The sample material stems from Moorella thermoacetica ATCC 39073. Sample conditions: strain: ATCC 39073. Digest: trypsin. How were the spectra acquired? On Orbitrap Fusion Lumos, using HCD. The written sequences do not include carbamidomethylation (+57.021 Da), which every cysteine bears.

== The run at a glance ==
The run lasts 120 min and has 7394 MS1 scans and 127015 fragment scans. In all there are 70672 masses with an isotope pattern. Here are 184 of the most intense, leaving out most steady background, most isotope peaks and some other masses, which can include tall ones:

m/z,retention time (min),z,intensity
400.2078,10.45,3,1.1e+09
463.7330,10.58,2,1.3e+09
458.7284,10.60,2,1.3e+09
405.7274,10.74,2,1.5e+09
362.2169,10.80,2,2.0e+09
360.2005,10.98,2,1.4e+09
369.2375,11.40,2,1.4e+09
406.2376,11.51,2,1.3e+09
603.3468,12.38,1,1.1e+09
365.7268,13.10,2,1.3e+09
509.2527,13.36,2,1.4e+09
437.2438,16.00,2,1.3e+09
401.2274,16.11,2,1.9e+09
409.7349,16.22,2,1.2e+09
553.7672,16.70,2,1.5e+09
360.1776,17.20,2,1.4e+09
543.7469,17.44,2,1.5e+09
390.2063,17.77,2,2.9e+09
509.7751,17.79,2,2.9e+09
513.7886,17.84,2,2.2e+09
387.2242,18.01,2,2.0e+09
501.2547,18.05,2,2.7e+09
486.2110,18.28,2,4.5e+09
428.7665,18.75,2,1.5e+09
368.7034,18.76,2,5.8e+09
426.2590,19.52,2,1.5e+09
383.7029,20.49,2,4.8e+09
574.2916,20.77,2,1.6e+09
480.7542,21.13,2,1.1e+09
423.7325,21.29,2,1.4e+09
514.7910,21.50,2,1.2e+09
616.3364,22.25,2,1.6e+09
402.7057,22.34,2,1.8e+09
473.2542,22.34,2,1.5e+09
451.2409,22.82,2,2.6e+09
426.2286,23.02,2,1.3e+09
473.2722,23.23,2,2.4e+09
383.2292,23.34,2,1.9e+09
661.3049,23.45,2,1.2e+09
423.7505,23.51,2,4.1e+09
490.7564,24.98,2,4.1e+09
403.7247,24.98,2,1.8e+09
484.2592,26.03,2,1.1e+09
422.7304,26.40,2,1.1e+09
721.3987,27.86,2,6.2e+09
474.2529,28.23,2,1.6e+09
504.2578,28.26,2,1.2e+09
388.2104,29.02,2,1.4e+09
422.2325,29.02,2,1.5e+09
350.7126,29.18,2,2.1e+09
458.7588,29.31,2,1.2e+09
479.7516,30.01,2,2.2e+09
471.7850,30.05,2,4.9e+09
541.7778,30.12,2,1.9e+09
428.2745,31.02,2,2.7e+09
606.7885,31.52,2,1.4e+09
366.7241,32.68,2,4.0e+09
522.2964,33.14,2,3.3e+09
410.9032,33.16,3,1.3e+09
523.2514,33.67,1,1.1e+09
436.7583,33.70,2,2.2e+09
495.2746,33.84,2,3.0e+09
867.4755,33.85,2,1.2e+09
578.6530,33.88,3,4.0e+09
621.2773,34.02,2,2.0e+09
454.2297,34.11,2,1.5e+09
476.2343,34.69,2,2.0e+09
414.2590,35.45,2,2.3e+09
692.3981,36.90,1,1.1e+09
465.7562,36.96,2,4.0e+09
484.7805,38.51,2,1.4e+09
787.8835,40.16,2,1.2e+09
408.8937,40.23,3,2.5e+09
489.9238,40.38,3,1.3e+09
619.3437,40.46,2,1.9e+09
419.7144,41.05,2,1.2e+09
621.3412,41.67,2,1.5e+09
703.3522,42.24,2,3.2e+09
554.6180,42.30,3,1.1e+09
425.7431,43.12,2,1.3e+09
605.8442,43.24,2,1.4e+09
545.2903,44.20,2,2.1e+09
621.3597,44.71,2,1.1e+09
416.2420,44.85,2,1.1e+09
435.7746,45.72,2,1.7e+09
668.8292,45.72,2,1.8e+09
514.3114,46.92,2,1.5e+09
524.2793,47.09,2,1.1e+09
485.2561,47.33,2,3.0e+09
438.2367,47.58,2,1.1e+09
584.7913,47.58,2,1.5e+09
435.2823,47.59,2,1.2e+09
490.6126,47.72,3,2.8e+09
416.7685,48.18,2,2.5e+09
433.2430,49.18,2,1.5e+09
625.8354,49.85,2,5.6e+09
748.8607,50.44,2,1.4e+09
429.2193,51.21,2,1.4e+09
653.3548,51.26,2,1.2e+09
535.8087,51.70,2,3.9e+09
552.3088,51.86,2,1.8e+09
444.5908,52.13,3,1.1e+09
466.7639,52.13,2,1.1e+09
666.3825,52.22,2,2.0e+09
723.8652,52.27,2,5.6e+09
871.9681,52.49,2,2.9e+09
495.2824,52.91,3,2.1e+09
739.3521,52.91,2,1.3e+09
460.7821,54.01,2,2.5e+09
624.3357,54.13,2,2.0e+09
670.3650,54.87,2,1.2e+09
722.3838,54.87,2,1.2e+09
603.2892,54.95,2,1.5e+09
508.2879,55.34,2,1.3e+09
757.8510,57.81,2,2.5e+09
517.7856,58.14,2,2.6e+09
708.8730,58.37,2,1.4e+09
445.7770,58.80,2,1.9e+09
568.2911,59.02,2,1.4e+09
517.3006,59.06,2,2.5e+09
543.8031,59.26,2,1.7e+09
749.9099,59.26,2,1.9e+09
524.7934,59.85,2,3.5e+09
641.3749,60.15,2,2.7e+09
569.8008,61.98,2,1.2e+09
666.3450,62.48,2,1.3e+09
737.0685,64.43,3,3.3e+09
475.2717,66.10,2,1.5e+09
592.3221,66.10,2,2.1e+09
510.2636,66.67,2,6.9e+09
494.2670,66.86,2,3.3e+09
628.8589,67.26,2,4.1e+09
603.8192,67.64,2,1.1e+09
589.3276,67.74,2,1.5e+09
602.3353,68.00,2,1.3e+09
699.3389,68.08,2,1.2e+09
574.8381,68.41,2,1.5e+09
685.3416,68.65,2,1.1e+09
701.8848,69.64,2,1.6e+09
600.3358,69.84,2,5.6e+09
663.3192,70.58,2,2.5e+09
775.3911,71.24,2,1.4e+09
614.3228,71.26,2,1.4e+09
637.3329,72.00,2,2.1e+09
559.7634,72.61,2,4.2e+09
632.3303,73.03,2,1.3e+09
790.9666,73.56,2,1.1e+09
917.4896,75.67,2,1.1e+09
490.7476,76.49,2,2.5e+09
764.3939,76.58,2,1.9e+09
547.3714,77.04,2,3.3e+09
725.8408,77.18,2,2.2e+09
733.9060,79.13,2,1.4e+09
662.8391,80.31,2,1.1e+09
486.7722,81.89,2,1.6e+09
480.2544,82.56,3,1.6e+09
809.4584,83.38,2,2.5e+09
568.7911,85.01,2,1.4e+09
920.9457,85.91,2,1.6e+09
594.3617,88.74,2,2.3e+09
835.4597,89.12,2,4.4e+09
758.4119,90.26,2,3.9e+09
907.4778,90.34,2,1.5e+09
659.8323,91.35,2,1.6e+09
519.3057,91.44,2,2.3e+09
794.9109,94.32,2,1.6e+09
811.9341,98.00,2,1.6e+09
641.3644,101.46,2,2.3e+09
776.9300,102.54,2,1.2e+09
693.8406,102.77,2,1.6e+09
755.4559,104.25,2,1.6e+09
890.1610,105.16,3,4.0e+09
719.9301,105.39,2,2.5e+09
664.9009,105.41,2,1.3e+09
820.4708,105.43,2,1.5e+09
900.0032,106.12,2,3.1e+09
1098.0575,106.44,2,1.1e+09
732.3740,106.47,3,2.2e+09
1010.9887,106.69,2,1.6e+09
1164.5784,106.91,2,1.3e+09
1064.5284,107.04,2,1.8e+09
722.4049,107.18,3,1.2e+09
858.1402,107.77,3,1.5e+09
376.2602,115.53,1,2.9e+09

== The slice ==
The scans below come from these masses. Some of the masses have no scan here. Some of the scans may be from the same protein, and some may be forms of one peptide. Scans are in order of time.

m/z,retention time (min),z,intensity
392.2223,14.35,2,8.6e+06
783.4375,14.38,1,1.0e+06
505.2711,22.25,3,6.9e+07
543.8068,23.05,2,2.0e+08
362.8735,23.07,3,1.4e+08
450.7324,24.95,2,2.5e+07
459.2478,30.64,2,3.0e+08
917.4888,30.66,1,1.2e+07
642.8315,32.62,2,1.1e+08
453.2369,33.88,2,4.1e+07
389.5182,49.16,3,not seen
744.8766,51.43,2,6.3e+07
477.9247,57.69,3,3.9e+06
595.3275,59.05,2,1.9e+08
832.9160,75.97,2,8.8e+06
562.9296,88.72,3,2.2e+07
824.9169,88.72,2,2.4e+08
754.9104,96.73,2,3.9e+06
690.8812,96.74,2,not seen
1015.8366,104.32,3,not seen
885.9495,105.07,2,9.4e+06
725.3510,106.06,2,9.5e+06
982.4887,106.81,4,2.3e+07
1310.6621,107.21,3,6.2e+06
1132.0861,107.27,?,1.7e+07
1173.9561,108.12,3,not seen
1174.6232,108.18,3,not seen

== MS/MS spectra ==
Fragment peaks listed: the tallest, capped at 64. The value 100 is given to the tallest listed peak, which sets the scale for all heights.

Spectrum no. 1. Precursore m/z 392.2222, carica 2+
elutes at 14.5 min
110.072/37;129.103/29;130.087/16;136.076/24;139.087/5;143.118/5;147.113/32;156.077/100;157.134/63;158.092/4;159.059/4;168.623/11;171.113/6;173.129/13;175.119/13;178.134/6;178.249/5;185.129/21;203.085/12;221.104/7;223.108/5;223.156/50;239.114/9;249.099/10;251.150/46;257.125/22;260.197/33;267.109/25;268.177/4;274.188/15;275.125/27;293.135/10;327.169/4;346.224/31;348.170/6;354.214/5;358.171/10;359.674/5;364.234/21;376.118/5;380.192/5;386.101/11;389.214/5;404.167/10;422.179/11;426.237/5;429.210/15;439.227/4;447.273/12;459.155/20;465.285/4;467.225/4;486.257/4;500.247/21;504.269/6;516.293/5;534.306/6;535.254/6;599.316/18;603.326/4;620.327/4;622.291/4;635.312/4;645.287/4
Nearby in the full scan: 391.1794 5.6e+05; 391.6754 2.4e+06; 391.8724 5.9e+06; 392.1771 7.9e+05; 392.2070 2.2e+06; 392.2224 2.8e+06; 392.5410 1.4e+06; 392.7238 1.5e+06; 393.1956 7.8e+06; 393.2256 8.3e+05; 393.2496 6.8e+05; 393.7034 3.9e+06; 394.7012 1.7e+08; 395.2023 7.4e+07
Marked peaks:
156.077 y1
257.125 y2
358.171 y3
429.210 y4
500.247 y5
599.316 y6
185.129 b2
239.114 y2-H2O
157.134 a2
110.072 H immonium
Peptide matches:
#1 AIVAATTH [99%]

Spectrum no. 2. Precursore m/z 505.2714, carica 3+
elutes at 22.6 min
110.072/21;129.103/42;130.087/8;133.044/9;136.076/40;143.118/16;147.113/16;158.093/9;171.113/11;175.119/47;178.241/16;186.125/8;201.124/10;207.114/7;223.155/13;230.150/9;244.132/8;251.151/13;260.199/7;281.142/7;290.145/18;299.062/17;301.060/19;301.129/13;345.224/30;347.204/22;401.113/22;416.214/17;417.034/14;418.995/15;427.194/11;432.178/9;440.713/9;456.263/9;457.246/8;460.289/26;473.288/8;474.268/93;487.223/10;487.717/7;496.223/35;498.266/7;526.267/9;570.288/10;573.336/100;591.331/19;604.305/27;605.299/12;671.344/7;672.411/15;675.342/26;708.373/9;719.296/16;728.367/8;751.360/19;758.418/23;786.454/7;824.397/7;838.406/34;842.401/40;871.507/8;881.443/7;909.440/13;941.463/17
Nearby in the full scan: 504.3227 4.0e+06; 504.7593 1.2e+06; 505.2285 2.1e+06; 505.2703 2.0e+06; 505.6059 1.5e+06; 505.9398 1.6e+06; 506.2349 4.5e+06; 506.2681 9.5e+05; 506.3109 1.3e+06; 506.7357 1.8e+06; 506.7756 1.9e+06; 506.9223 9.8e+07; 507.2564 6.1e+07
Marked peaks:
175.119 y1
345.224 y3
474.268 y4
573.336 y5
672.411 y6
786.454 y7
230.150 b2
416.214 b4
570.288 b6
842.401 b9
941.463 b10
158.093 y1-NH3
824.397 b9-H2O
427.194 int(PGTGN)
Peptide matches:
#1 TKGEPGTGNVVEAVR [99%]
Likely also present: EECMIATR [z=2] - y3 347.204, y4 460.289, y5 591.331, y6 751.360

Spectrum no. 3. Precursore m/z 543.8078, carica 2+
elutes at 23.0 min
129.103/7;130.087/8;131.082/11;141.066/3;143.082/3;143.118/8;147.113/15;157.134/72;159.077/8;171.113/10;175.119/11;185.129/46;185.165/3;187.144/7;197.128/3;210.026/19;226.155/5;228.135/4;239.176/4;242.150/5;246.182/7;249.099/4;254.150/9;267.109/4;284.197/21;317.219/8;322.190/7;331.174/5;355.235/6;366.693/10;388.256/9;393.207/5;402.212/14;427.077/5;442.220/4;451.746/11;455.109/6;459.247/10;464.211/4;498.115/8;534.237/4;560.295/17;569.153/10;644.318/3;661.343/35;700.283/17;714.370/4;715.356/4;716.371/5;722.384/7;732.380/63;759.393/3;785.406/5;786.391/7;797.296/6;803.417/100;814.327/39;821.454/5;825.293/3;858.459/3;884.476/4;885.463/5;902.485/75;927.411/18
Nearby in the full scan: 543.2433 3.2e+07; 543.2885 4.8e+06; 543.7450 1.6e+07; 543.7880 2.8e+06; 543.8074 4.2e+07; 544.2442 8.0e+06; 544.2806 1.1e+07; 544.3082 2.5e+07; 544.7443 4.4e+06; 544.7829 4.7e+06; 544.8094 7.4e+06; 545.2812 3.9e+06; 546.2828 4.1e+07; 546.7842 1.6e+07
Compared with scan 1, the neutral mass is about 303.17 Da heavier. The peaks in common include that scan's b2. Moved by the same mass: that scan's y1 to 459.247 (y3 here), y2 to 560.295 (y4 here), y3 to 661.343 (y5 here), y4 to 732.380 (y6 here), y5 to 803.417 (y7 here).
Marked peaks:
175.119 y1
322.190 y2
459.247 y3
560.295 y4
661.343 y5
331.174 y5++
732.380 y6
366.693 y6++
803.417 y7
402.212 y7++
902.485 y8
451.746 y8++
185.129 b2
284.197 b3
355.235 b4
442.220 y3-NH3
644.318 y5-NH3
714.370 y6-H2O
715.356 y6-NH3
785.406 y7-H2O
786.391 y7-NH3
393.207 y7-H2O++
884.476 y8-H2O
885.463 y8-NH3
157.134 a2
143.082 int(AA)
143.118 int(VA-CO)
171.113 int(VA)
242.150 int(VAA)
Peptide matches:
#1 AIVAATTHFR [99%]

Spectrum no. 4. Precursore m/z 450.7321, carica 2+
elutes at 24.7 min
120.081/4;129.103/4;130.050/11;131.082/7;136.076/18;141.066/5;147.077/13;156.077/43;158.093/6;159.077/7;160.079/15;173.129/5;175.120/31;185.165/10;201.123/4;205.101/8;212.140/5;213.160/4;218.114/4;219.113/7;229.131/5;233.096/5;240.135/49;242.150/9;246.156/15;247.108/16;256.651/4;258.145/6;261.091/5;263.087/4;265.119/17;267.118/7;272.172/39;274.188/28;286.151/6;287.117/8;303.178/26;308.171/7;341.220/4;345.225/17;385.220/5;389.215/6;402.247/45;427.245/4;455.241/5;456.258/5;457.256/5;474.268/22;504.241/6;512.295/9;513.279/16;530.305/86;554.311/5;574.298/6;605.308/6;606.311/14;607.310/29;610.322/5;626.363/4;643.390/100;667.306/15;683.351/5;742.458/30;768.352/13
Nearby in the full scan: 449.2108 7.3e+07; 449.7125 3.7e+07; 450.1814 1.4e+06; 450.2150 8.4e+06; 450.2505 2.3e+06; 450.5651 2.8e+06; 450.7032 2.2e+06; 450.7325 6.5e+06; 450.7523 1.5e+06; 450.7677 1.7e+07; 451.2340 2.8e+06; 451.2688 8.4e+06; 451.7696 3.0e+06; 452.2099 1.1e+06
Marked peaks:
147.077 y1
218.114 y2
308.171 b3
455.241 b4
554.311 b5
683.351 b6
130.050 y1-NH3
427.245 a4
120.081 F immonium
Peptide matches:
#1 IGHFVEAQ [70%]

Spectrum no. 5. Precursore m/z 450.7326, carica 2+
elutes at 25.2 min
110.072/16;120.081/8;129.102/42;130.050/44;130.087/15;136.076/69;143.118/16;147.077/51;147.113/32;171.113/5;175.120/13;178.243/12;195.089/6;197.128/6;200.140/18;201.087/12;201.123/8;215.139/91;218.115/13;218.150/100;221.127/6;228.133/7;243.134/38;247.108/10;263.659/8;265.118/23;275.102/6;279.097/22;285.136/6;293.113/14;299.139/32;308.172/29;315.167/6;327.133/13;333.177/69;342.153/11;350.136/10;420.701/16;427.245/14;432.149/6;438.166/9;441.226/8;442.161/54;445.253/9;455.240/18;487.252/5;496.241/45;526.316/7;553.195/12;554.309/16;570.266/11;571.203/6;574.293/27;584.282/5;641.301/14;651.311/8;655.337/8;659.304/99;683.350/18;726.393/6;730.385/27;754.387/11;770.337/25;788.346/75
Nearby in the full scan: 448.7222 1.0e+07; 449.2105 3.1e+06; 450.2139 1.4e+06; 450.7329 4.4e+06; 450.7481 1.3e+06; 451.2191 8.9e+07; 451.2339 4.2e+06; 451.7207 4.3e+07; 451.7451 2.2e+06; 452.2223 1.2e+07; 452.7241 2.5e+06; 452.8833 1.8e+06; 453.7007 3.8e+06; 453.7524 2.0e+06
Marked peaks:
147.077 y1
218.115 y2
171.113 b2
308.172 b3
455.240 b4
554.309 b5
683.350 b6
754.387 b7
130.050 y1-NH3
201.087 y2-NH3
333.177 b6-H2O++
143.118 a2
427.245 a4
526.316 a5
726.393 a7
342.153 int(GHF)
441.226 int(GHFV)
110.072 H immonium
120.081 F immonium
Peptide matches:
#1 IGHFVEAQ [99%]

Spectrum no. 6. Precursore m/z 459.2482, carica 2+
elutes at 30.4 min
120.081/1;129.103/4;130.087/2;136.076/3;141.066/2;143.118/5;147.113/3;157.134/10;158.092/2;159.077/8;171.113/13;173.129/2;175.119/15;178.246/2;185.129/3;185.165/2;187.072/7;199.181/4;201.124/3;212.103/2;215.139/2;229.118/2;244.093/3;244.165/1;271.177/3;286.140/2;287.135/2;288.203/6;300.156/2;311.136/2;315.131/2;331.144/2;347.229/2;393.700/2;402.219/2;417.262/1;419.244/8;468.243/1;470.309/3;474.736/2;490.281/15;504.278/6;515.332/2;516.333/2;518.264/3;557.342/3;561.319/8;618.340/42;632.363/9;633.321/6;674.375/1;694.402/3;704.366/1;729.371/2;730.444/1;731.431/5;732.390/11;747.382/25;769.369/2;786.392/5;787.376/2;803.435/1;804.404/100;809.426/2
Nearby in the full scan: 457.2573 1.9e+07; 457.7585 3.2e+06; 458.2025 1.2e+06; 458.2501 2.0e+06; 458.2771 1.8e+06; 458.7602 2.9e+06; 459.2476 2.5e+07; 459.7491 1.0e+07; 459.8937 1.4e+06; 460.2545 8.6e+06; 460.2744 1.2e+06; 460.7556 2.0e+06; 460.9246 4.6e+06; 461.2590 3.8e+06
Marked peaks:
175.119 y1
288.203 y2
419.244 y3
490.281 y4
561.319 y5
618.340 y6
747.382 y7
804.404 y8
171.113 b2
300.156 b3
158.092 y1-NH3
271.177 y2-NH3
402.219 y3-NH3
729.371 y7-H2O
786.392 y8-H2O
787.376 y8-NH3
393.700 y8-H2O++
143.118 a2
159.077 int(GE-CO)
187.072 int(GE)
244.093 int(GEG)
315.131 int(GEGA)
331.144 int(GAAM)
Peptide matches:
#1 IGEGAAMIR [99%]

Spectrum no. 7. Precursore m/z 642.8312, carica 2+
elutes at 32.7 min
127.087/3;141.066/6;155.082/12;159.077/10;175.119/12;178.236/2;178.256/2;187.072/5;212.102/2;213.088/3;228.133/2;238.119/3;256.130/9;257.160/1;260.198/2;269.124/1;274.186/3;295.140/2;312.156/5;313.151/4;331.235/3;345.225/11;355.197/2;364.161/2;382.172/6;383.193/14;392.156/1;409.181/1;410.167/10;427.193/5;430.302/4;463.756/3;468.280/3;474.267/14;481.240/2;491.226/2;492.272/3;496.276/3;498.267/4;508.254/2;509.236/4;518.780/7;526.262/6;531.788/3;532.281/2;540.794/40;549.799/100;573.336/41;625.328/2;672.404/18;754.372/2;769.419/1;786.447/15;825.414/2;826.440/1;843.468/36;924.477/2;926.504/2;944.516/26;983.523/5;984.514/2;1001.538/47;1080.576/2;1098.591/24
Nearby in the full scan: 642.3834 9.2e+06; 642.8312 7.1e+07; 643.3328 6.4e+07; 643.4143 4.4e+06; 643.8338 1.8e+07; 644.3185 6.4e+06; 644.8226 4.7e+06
Against scan 2, the neutral mass is about 229.14 Da lighter. Shared peaks include that scan's y1, y3, y4, y5, y6 and y7. Shifted by that mass: scan 2's b4 to 187.072 (b2 here).
Marked peaks:
175.119 y1
274.186 y2
345.225 y3
474.267 y4
573.336 y5
672.404 y6
786.447 y7
843.468 y8
944.516 y9
1001.538 y10
1098.591 y11
549.799 y11++
187.072 b2
257.160 y2-NH3
769.419 y7-NH3
826.440 y8-NH3
926.504 y9-H2O
463.756 y9-H2O++
983.523 y10-H2O
984.514 y10-NH3
492.272 y10-H2O++
1080.576 y11-H2O
540.794 y11-H2O++
159.077 a2
256.130 a3
127.087 int(PG-CO)
155.082 int(PG)
313.151 int(PGTG)
427.193 int(PGTGN)
526.262 int(PGTGNV)
Peptide matches:
#1 GEPGTGNVVEAVR [99%]

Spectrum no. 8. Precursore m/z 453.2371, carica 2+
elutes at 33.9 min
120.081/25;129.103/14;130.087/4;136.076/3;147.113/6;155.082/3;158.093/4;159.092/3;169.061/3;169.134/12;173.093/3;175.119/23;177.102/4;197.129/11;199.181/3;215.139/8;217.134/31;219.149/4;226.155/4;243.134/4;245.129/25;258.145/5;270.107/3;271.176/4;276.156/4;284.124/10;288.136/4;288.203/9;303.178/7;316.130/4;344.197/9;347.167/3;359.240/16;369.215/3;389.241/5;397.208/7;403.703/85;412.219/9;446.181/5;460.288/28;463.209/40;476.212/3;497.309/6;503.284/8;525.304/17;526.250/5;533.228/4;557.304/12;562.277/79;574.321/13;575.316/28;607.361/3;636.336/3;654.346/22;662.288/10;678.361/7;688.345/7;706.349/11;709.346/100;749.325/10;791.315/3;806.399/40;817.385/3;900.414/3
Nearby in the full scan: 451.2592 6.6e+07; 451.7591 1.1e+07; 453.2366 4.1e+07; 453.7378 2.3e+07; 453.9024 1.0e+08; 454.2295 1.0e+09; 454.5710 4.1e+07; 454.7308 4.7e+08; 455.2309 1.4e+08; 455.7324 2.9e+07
Marked peaks:
175.119 y1
303.178 y3
463.209 y4
562.277 y5
709.346 y6
806.399 y7
403.703 y7++
197.129 b2
344.197 b3
158.093 y1-NH3
446.181 y4-NH3
169.134 a2
217.134 int(PF-CO)
245.129 int(PF)
120.081 F immonium
Peptide matches:
#1 VPFVCGAR [99%]
Likely also present: KPGEIEMDTAIR [z=3] - b2 226.155, y2 288.203, y3 359.240, b4 412.219, y4 460.288, b5 525.304, y5 575.316, b6 654.346, b8 900.414

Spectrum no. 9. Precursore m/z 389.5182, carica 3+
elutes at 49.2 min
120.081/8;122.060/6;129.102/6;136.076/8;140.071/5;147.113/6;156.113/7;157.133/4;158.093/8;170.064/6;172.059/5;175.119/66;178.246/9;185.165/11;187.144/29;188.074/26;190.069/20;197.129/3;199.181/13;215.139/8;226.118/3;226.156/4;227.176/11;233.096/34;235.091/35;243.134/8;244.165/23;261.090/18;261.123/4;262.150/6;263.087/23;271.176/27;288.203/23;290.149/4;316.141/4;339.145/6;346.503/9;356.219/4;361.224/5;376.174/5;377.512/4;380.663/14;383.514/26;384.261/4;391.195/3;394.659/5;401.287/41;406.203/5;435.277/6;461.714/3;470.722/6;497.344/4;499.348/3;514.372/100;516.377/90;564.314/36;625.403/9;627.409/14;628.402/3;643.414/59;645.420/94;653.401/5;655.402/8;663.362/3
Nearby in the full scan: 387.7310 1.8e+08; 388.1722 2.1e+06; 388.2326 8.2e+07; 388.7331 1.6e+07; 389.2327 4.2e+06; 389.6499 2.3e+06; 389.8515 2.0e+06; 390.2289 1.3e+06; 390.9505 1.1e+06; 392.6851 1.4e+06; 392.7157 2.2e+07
Marked peaks: none made
Peptide matches: no peptide assigned

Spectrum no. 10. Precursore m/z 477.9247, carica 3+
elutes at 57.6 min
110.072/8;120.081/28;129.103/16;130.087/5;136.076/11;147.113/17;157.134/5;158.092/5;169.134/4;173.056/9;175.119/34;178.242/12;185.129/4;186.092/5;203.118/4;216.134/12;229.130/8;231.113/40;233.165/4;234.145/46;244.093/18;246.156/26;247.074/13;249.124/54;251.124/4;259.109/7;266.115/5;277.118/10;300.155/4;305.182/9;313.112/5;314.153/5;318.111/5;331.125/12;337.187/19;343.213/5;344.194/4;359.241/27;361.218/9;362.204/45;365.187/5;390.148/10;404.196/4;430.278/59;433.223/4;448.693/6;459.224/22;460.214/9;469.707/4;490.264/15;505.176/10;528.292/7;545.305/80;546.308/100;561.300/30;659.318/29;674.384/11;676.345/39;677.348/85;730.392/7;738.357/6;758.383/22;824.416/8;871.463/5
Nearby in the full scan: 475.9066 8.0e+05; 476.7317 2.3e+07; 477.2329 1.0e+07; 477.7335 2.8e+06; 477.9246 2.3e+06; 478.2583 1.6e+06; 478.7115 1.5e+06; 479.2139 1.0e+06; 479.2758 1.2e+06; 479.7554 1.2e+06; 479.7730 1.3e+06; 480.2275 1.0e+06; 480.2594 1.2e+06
Marked peaks:
175.119 y1
361.218 y3
490.264 y4
561.300 y5
674.384 y6
433.223 b3
659.318 b5
758.383 b6
871.463 b7
158.092 y1-NH3
343.213 y3-H2O
344.194 y3-NH3
730.392 a6
120.081 F immonium
Peptide matches:
#1 FREPEVLAEVSR [98%]

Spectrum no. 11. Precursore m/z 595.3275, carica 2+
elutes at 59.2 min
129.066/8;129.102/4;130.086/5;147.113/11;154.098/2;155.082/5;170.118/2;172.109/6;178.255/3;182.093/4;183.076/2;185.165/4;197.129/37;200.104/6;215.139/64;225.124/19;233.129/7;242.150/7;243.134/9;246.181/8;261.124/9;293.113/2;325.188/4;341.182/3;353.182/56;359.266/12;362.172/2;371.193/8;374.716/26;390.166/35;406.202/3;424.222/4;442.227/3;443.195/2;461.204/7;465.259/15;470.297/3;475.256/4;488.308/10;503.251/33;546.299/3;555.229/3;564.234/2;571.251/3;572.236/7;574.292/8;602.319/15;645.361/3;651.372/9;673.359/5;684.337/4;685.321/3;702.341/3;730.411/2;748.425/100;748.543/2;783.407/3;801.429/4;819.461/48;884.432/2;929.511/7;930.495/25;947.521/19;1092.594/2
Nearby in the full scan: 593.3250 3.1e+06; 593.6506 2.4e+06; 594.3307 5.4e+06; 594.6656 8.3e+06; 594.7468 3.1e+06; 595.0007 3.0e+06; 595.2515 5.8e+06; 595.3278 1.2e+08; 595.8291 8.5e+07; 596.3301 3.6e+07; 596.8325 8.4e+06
Marked peaks:
147.113 y1
246.181 y2
359.266 y3
488.308 y4
651.372 y5
748.425 y6
374.716 y6++
819.461 y7
947.521 y8
243.134 b2
371.193 b3
442.227 b4
702.341 b6
129.102 y1-H2O
130.086 y1-NH3
470.297 y4-H2O
730.411 y6-H2O
929.511 y8-H2O
930.495 y8-NH3
465.259 y8-H2O++
225.124 b2-H2O
353.182 b3-H2O
424.222 b4-H2O
684.337 b6-H2O
685.321 b6-NH3
215.139 a2
172.109 int(QA-CO)
200.104 int(QA)
233.129 int(PY-CO)
242.150 int(IQ)
261.124 int(PY)
293.113 int(YE)
390.166 int(PYE)
461.204 int(APYE)
503.251 int(PYEL)
602.319 int(PYELV)
Peptide matches:
#1 EIQAPYELVK [99%]

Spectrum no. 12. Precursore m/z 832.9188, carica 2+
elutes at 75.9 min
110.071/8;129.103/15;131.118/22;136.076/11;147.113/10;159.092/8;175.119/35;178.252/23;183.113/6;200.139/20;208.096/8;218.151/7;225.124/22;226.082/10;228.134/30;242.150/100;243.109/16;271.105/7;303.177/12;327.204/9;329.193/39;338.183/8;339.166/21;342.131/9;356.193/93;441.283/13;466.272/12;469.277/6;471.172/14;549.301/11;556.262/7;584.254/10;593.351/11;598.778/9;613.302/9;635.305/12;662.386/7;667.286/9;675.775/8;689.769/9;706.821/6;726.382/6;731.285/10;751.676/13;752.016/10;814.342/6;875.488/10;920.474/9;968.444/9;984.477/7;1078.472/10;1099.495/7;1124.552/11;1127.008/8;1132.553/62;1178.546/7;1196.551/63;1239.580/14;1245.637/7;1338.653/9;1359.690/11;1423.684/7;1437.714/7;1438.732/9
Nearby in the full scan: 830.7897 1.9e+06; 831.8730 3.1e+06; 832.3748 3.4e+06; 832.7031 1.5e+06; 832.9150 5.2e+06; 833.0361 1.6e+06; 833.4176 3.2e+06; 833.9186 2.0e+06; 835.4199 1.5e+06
Marked peaks:
147.113 y1
218.151 y2
466.272 y4
613.302 y5
726.382 y6
984.477 y8
1099.495 y9
1196.551 y10
598.778 y10++
1423.684 y12
242.150 b2
356.193 b3
469.277 b4
129.103 y1-H2O
200.139 y2-H2O
662.386 y6-CH4SO
920.474 y8-CH4SO
1132.553 y10-CH4SO
1178.546 y10-H2O
1245.637 y11-CH4SO
225.124 b2-NH3
338.183 b3-H2O
339.166 b3-NH3
549.301 b5-NH3
441.283 a4
342.131 int(PDE)
471.172 int(PDEE)
584.254 int(PDEEL)
Peptide matches:
#1 LQNLPDEELM(ox)TFAK [99%]

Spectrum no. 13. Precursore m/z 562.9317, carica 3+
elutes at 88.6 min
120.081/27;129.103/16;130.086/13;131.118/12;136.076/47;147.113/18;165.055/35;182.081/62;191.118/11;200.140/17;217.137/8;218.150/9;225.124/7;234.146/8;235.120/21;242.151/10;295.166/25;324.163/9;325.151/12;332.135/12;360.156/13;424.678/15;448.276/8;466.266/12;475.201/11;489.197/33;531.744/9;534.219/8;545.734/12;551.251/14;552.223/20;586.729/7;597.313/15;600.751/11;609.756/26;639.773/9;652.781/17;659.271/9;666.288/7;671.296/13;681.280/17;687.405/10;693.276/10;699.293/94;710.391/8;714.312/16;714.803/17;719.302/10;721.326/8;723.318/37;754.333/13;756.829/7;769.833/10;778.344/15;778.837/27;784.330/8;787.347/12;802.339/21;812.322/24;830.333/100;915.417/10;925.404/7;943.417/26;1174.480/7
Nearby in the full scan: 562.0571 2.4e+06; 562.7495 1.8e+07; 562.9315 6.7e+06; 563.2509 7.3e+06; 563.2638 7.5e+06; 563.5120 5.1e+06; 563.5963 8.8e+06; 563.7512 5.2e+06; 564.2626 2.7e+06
Relative to scan 12, the neutral mass is about 21.95 Da heavier. Shared peaks include that scan's b2, y1, y2 and y4. Shifted by that mass, divided by the ion's charge: that scan's y10++ to 609.756.
Marked peaks:
147.113 y1
218.150 y2
466.266 y4
597.313 y5
710.391 y6
609.756 y10++
666.288 y11++
723.318 y12++
787.347 y13++
242.151 b2
719.302 b6
129.103 y1-H2O
130.086 y1-NH3
200.140 y2-H2O
552.223 y9-H2O++
600.751 y10-H2O++
714.312 y12-H2O++
714.803 y12-NH3++
778.344 y13-H2O++
778.837 y13-NH3++
225.124 b2-NH3
830.333 b7-H2O
120.081 F immonium
Peptide matches:
#1 LQNLPDEELMTFAK + a calcium ion in place of two protons (+37.947 Da) (site open) [90%]

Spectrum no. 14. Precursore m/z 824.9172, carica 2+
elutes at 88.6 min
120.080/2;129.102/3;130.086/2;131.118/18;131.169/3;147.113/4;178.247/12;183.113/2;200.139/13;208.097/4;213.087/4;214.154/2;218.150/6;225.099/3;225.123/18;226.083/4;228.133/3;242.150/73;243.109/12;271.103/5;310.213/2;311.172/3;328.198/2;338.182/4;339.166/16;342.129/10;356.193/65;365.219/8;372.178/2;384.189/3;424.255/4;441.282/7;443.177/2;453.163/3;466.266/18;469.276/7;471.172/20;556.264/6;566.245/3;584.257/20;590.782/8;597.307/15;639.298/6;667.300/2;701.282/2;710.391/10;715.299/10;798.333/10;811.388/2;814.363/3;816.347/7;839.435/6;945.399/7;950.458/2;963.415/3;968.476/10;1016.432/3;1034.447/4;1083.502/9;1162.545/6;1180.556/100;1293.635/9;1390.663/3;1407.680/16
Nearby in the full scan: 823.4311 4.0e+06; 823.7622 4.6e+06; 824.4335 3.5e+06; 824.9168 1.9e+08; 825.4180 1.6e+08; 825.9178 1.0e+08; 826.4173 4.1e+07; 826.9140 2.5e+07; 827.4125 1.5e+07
Relative to scan 12, the neutral mass is about 16.00 Da lighter. Recurring here: scan 12's b2, b3, b4, y1, y2 and y4. Moved by the same mass: scan 12's y5 to 597.307, y6 to 710.391, y8 to 968.476, y9 to 1083.502, y10 to 1180.556.
Marked peaks:
147.113 y1
218.150 y2
365.219 y3
466.266 y4
597.307 y5
710.391 y6
839.435 y7
968.476 y8
1083.502 y9
1180.556 y10
590.782 y10++
1293.635 y11
1407.680 y12
242.150 b2
356.193 b3
469.276 b4
129.102 y1-H2O
130.086 y1-NH3
200.139 y2-H2O
950.458 y8-H2O
1162.545 y10-H2O
1390.663 y12-NH3
225.123 b2-NH3
338.182 b3-H2O
339.166 b3-NH3
214.154 a2
328.198 a3
441.282 a4
213.087 int(PD)
228.133 int(NL)
243.109 int(QN)
342.129 int(PDE)
372.178 int(EEL)
471.172 int(PDEE)
584.257 int(PDEEL)
715.299 int(PDEELM)
120.080 F immonium
Peptide matches:
#1 LQNLPDEELMTFAK [99%]

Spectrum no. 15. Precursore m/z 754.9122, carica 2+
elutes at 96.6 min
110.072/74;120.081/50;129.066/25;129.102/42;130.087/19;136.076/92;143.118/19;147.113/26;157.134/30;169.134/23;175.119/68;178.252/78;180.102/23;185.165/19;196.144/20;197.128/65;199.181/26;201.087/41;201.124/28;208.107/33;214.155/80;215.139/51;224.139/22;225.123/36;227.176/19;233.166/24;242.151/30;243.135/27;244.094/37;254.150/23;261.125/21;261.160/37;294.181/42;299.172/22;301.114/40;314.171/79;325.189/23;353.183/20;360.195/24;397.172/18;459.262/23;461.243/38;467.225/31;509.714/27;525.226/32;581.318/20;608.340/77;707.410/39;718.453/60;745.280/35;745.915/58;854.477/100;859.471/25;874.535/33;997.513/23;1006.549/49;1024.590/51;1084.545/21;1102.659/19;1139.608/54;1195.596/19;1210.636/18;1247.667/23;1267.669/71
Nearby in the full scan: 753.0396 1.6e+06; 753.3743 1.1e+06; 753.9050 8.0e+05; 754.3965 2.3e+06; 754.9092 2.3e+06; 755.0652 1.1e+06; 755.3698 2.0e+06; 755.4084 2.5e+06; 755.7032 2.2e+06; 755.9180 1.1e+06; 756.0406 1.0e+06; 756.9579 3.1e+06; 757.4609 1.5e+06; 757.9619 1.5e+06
Marked peaks:
147.113 y1
294.181 y2
608.340 y6
707.410 y7
854.477 y8
1024.590 y10
1139.608 y11
1210.636 y12
1267.669 y13
242.151 b2
299.172 b3
129.102 y1-H2O
130.087 y1-NH3
224.139 b2-H2O
225.123 b2-NH3
353.183 b4-NH3
467.225 b5-H2O
525.226 b6-NH3
1084.545 b12-H2O
214.155 a2
745.915 p-H2O++
244.094 int(GAD)
301.114 int(GADG)
120.081 F immonium
Peptide matches:
#1 QLGADGIFVGSGIFK [99%]

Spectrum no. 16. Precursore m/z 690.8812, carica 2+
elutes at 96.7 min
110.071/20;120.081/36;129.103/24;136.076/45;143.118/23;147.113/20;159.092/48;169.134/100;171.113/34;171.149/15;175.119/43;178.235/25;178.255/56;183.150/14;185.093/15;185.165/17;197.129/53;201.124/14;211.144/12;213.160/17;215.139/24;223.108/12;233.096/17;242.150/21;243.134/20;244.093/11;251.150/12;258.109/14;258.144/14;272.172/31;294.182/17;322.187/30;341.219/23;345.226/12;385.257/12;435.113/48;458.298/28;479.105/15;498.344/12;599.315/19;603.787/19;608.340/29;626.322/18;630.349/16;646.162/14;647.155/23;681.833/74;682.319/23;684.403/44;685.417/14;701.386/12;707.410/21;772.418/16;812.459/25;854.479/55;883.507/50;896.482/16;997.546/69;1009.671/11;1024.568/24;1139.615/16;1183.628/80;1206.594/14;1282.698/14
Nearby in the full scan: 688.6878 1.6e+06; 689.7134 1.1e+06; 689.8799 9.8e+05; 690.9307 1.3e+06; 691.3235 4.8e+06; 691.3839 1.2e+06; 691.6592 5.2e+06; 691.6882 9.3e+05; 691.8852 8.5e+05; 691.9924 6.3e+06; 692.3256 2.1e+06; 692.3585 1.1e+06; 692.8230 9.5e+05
Against scan 15, this peptide measures about 128.06 Da lighter. The peaks in common include that scan's y1, y2, y6, y7, y8 and y11. Moved by the same mass: scan 15's b3 to 171.113 (b2 here).
Marked peaks:
147.113 y1
294.182 y2
608.340 y6
707.410 y7
854.479 y8
1139.615 y11
171.113 b2
242.150 b3
129.103 y1-H2O
143.118 a2
120.081 F immonium
Peptide matches:
#1 LGADGIFVGSGIFK [99%]

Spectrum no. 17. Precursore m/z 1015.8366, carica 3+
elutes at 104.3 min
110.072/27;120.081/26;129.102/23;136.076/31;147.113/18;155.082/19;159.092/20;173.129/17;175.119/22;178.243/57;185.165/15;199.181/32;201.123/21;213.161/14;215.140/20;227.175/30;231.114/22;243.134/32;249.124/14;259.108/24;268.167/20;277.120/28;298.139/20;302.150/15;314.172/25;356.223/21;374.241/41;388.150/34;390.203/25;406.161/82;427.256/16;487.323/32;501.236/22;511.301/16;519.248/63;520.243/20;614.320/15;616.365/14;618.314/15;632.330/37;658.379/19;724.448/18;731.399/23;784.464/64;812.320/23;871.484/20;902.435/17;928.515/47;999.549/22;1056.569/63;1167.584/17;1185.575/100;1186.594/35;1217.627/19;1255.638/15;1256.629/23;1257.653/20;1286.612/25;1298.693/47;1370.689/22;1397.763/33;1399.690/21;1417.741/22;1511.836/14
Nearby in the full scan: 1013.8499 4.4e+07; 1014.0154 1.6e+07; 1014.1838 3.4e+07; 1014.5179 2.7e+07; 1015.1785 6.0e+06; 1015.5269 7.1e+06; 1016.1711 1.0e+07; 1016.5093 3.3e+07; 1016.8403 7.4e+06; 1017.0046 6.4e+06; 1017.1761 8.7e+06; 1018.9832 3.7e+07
Marked peaks:
147.113 y1
374.241 y3
511.301 y4
658.379 y5
902.435 y7
1185.575 y10
1286.612 y11
1399.690 y12
227.175 b2
356.223 b3
427.256 b4
129.102 y1-H2O
199.181 a2
314.172 int(LEA)
110.072 H immonium
120.081 F immonium
136.076 Y immonium
Peptide matches:
#1 ILEALGVDYIDESEVLTPADEDFHINK [90%]

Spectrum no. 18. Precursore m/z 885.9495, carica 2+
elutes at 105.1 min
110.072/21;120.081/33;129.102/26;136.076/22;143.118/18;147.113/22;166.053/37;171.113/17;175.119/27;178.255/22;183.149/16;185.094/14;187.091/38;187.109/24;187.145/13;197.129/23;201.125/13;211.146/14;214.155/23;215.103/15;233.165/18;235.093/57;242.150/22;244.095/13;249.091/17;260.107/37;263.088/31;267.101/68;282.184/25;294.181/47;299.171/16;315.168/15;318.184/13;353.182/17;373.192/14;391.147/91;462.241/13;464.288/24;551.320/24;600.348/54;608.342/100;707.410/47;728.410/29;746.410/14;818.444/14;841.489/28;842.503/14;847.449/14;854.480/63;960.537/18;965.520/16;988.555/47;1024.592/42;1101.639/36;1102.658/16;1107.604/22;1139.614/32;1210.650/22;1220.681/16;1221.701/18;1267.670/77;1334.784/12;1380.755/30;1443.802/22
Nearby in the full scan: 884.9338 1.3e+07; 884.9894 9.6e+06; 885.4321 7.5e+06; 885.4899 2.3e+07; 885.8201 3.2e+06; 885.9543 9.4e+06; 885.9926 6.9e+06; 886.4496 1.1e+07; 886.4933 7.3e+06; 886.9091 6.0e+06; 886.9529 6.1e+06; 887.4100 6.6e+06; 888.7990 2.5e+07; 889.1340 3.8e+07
Relative to scan 15, this peptide measures about 262.07 Da heavier. Shared peaks include that scan's y2, y6, y7, y8, y10, y11, y12 and y13.
Marked peaks:
147.113 y1
294.181 y2
464.288 y4
551.320 y5
608.342 y6
707.410 y7
854.480 y8
1024.592 y10
1139.614 y11
1210.650 y12
1267.670 y13
1380.755 y14
263.088 b2
391.147 b3
129.102 y1-H2O
235.093 a2
143.118 int(LG-CO)
171.113 int(LG)
214.155 int(QL-CO)
242.150 int(QL)
244.095 int(GAD)
260.107 int(MQ)
299.171 int(QLG)
315.168 int(GSGI)
318.184 int(GIF)
373.192 int(MQL)
120.081 F immonium
Peptide matches:
#1 MMQLGADGIFVGSGIFK [99%]

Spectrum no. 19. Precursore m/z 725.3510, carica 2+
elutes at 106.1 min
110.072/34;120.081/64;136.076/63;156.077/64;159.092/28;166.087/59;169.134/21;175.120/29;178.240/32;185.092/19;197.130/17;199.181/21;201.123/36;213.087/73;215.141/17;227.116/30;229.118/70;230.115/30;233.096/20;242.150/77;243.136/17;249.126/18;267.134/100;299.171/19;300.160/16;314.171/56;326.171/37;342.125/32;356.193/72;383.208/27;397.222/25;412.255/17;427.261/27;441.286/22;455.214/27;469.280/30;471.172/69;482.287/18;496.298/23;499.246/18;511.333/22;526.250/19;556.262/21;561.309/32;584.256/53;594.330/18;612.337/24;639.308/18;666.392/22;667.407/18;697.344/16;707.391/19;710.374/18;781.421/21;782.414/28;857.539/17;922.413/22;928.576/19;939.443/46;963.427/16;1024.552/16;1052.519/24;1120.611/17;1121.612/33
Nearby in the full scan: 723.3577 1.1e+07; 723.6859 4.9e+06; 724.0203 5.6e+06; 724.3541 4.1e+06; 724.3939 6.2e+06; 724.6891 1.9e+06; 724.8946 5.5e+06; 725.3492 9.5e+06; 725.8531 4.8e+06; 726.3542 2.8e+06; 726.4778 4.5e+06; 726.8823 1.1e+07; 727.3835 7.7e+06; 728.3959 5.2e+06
Relative to scan 14, this peptide measures about 199.13 Da lighter. Shared peaks include that scan's b2, b3 and b4. Moved by the same mass: that scan's y3 to 166.087 (y1 here), y4 to 267.134 (y2 here).
Marked peaks:
166.087 y1
267.134 y2
242.150 b2
356.193 b3
469.280 b4
939.443 b8
1052.519 b9
249.126 y2-H2O
922.413 b8-NH3
326.171 int(LPD)
455.214 int(LPDE)
471.172 int(PDEE)
584.256 int(PDEEL)
120.081 F immonium
Peptide matches:
#1 LQNLPDEELMTF [99%]

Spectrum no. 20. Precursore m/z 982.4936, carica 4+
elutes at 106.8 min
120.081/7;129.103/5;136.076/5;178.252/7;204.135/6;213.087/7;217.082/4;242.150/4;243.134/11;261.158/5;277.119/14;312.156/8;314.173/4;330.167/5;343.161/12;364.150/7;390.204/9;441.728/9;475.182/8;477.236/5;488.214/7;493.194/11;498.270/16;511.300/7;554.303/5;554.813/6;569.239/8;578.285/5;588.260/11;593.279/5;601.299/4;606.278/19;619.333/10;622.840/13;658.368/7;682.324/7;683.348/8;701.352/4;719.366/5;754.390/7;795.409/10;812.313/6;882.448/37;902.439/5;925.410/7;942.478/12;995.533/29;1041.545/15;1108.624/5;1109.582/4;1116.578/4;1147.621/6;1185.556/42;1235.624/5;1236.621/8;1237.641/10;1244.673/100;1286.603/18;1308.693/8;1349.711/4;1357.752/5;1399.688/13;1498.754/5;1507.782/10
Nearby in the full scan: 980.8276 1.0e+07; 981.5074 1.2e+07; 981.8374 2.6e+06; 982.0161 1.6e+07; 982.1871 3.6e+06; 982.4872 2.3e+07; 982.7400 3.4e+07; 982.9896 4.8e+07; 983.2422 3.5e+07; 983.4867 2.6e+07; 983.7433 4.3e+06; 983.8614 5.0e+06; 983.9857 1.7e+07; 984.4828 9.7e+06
Against scan 17, the neutral mass is about 881.46 Da heavier. The peaks in common include scan 17's y4, y5, y7, y10, y11 and y12. Moved by the same mass: scan 17's b2 to 1108.624 (b10 here), b4 to 1308.693 (b12 here).
Marked peaks:
261.158 y2
511.300 y4
658.368 y5
902.439 y7
1185.556 y10
593.279 y10++
1286.603 y11
1399.688 y12
1498.754 y13
683.348 b6
754.390 b7
882.448 b8
441.728 b8++
995.533 b9
498.270 b9++
1108.624 b10
554.813 b10++
619.333 b11++
1308.693 b12
129.103 y1-H2O
242.150 int(ALG)
314.173 int(LEA)
120.081 F immonium
136.076 Y immonium
Peptide matches:
#1 IGHFVEAQILEALGVDYIDESEVLTPADEDFHINK [90%]

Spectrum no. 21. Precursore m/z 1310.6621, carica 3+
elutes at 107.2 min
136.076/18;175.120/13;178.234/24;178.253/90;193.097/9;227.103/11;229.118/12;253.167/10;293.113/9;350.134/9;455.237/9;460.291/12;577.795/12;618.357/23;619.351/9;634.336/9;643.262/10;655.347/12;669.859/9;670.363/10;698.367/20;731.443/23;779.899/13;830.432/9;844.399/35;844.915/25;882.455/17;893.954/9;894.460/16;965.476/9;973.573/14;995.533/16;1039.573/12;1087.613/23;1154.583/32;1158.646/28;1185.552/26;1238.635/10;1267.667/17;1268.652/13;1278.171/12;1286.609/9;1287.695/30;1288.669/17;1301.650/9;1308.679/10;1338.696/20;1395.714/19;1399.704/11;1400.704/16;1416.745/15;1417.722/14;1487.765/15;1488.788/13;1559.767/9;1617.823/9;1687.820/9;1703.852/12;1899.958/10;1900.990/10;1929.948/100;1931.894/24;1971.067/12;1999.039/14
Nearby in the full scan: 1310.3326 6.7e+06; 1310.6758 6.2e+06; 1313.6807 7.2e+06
Marked peaks:
1185.552 y10
1286.609 y11
1399.704 y12
455.237 b4
882.455 b8
995.533 b9
1308.679 b12
136.076 Y immonium
1400.704 y12 iso1
Peptide matches:
#1 IGHFVEAQILEALGVDYIDESEVLTPADEDFHINK picked at isotope +3 [60%]

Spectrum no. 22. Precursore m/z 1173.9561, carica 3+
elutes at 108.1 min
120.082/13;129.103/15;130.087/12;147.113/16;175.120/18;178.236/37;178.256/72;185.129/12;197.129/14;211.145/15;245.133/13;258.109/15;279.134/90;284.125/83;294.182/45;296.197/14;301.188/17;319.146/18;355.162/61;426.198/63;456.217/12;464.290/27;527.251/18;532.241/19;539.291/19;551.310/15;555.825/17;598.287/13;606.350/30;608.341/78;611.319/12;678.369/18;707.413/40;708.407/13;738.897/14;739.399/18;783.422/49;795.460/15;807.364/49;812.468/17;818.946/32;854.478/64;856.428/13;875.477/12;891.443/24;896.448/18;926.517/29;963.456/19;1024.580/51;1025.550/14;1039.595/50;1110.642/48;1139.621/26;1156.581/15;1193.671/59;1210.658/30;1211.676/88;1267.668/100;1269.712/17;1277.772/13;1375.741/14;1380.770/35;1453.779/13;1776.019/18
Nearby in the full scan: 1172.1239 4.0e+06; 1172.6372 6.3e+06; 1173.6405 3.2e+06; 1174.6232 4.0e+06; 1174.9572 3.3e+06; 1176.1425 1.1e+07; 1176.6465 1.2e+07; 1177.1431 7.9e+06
Compared with scan 18, the neutral mass is about 1748.96 Da heavier. Shared peaks include that scan's y6, y7, y8, y10, y11, y12, y13 and y14.
Marked peaks:
147.113 y1
294.182 y2
464.290 y4
551.310 y5
608.341 y6
707.413 y7
854.478 y8
1024.580 y10
1139.621 y11
1210.658 y12
1267.668 y13
1380.770 y14
211.145 b2
812.468 b8
926.517 b10
1039.595 b11
1110.642 b12
1211.676 b13
129.103 y1-H2O
130.087 y1-NH3
1193.671 b13-H2O
185.129 int(IA)
197.129 int(PV)
245.133 int(LM)
258.109 int(ADA)
284.125 int(PAD)
296.197 int(PVV)
355.162 int(PADA)
426.198 int(PADAA)
120.082 F immonium
Peptide matches:
#1 LPVVNFAAGGIATPADAALMMQLGADGIFVGSGIFK [99%]

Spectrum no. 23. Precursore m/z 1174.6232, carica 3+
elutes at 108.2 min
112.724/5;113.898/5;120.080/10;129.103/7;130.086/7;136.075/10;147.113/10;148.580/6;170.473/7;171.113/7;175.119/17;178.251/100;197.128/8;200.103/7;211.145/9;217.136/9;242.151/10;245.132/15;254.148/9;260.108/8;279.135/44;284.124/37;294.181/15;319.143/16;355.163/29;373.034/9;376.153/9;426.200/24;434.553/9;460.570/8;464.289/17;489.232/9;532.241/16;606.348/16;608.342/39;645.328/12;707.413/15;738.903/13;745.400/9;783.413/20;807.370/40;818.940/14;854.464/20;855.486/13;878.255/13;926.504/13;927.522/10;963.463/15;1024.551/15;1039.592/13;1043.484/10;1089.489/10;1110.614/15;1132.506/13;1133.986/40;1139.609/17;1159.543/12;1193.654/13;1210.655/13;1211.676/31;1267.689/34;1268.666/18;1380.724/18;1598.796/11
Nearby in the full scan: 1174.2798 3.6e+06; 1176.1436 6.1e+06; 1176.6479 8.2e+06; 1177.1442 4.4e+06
Marked peaks:
147.113 y1
294.181 y2
464.289 y4
608.342 y6
707.413 y7
854.464 y8
1139.609 y11
1210.655 y12
1267.689 y13
211.145 b2
926.504 b10
1039.592 b11
1110.614 b12
1211.676 b13
129.103 y1-H2O
130.086 y1-NH3
1193.654 b13-H2O
200.103 int(AAG)
242.151 int(GIA)
284.124 int(PAD)
355.163 int(PADA)
426.200 int(PADAA)
120.080 F immonium
Peptide matches:
#1 LPVVNFAAGGIATPADAALMMQLGADGIFVGSGIFK picked at isotope +2 [90%]

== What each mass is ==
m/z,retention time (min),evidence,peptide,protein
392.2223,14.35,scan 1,AIVAATTH,pdxS
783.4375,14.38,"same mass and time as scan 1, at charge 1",AIVAATTH,pdxS
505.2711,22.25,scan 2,TKGEPGTGNVVEAVR,pdxS
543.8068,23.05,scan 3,AIVAATTHFR,pdxS
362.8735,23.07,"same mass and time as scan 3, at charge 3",AIVAATTHFR,pdxS
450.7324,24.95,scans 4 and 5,IGHFVEAQ,pdxS
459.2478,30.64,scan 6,IGEGAAMIR,pdxS
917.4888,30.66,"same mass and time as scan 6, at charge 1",IGEGAAMIR,pdxS
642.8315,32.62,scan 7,GEPGTGNVVEAVR,pdxS
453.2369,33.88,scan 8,VPFVCGAR,pdxS
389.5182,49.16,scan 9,unknown,-
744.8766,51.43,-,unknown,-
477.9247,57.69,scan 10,FREPEVLAEVSR,pdxS
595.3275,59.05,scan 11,EIQAPYELVK,pdxS
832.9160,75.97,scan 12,LQNLPDEELM(ox)TFAK,pdxS
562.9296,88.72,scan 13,"LQNLPDEELMTFAK, carrying a calcium ion in place of two protons (+37.947 Da) at an undetermined site",pdxS
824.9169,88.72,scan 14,LQNLPDEELMTFAK,pdxS
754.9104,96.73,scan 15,QLGADGIFVGSGIFK,pdxS
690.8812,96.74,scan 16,LGADGIFVGSGIFK,pdxS
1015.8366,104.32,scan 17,ILEALGVDYIDESEVLTPADEDFHINK,pdxS
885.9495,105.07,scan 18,MMQLGADGIFVGSGIFK,pdxS
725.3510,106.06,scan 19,LQNLPDEELMTF,pdxS
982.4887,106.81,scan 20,IGHFVEAQILEALGVDYIDESEVLTPADEDFHINK,pdxS
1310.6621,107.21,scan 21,IGHFVEAQILEALGVDYIDESEVLTPADEDFHINK picked at isotope +3 (uncertain),"pdxS, if the peptide is right"
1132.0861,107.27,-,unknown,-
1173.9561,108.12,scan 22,LPVVNFAAGGIATPADAALMMQLGADGIFVGSGIFK,pdxS
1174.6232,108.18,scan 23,LPVVNFAAGGIATPADAALMMQLGADGIFVGSGIFK picked at isotope +2,pdxS

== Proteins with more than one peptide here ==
- Scans 1, 2, 3, 5, 6, 7, 8, 10, 11, 12, 13, 14, 15, 16, 17, 18, 19, 20, 22 and 23: 17 peptides of Pyridoxal 5'-phosphate synthase subunit PdxS (pdxS, Q2RMJ0). These scans cover residues 86-120, 125-132, 141-164, 176-199, 207-242 and 252-271 of its 296 residues. Scans 4 and 21 may belong here too.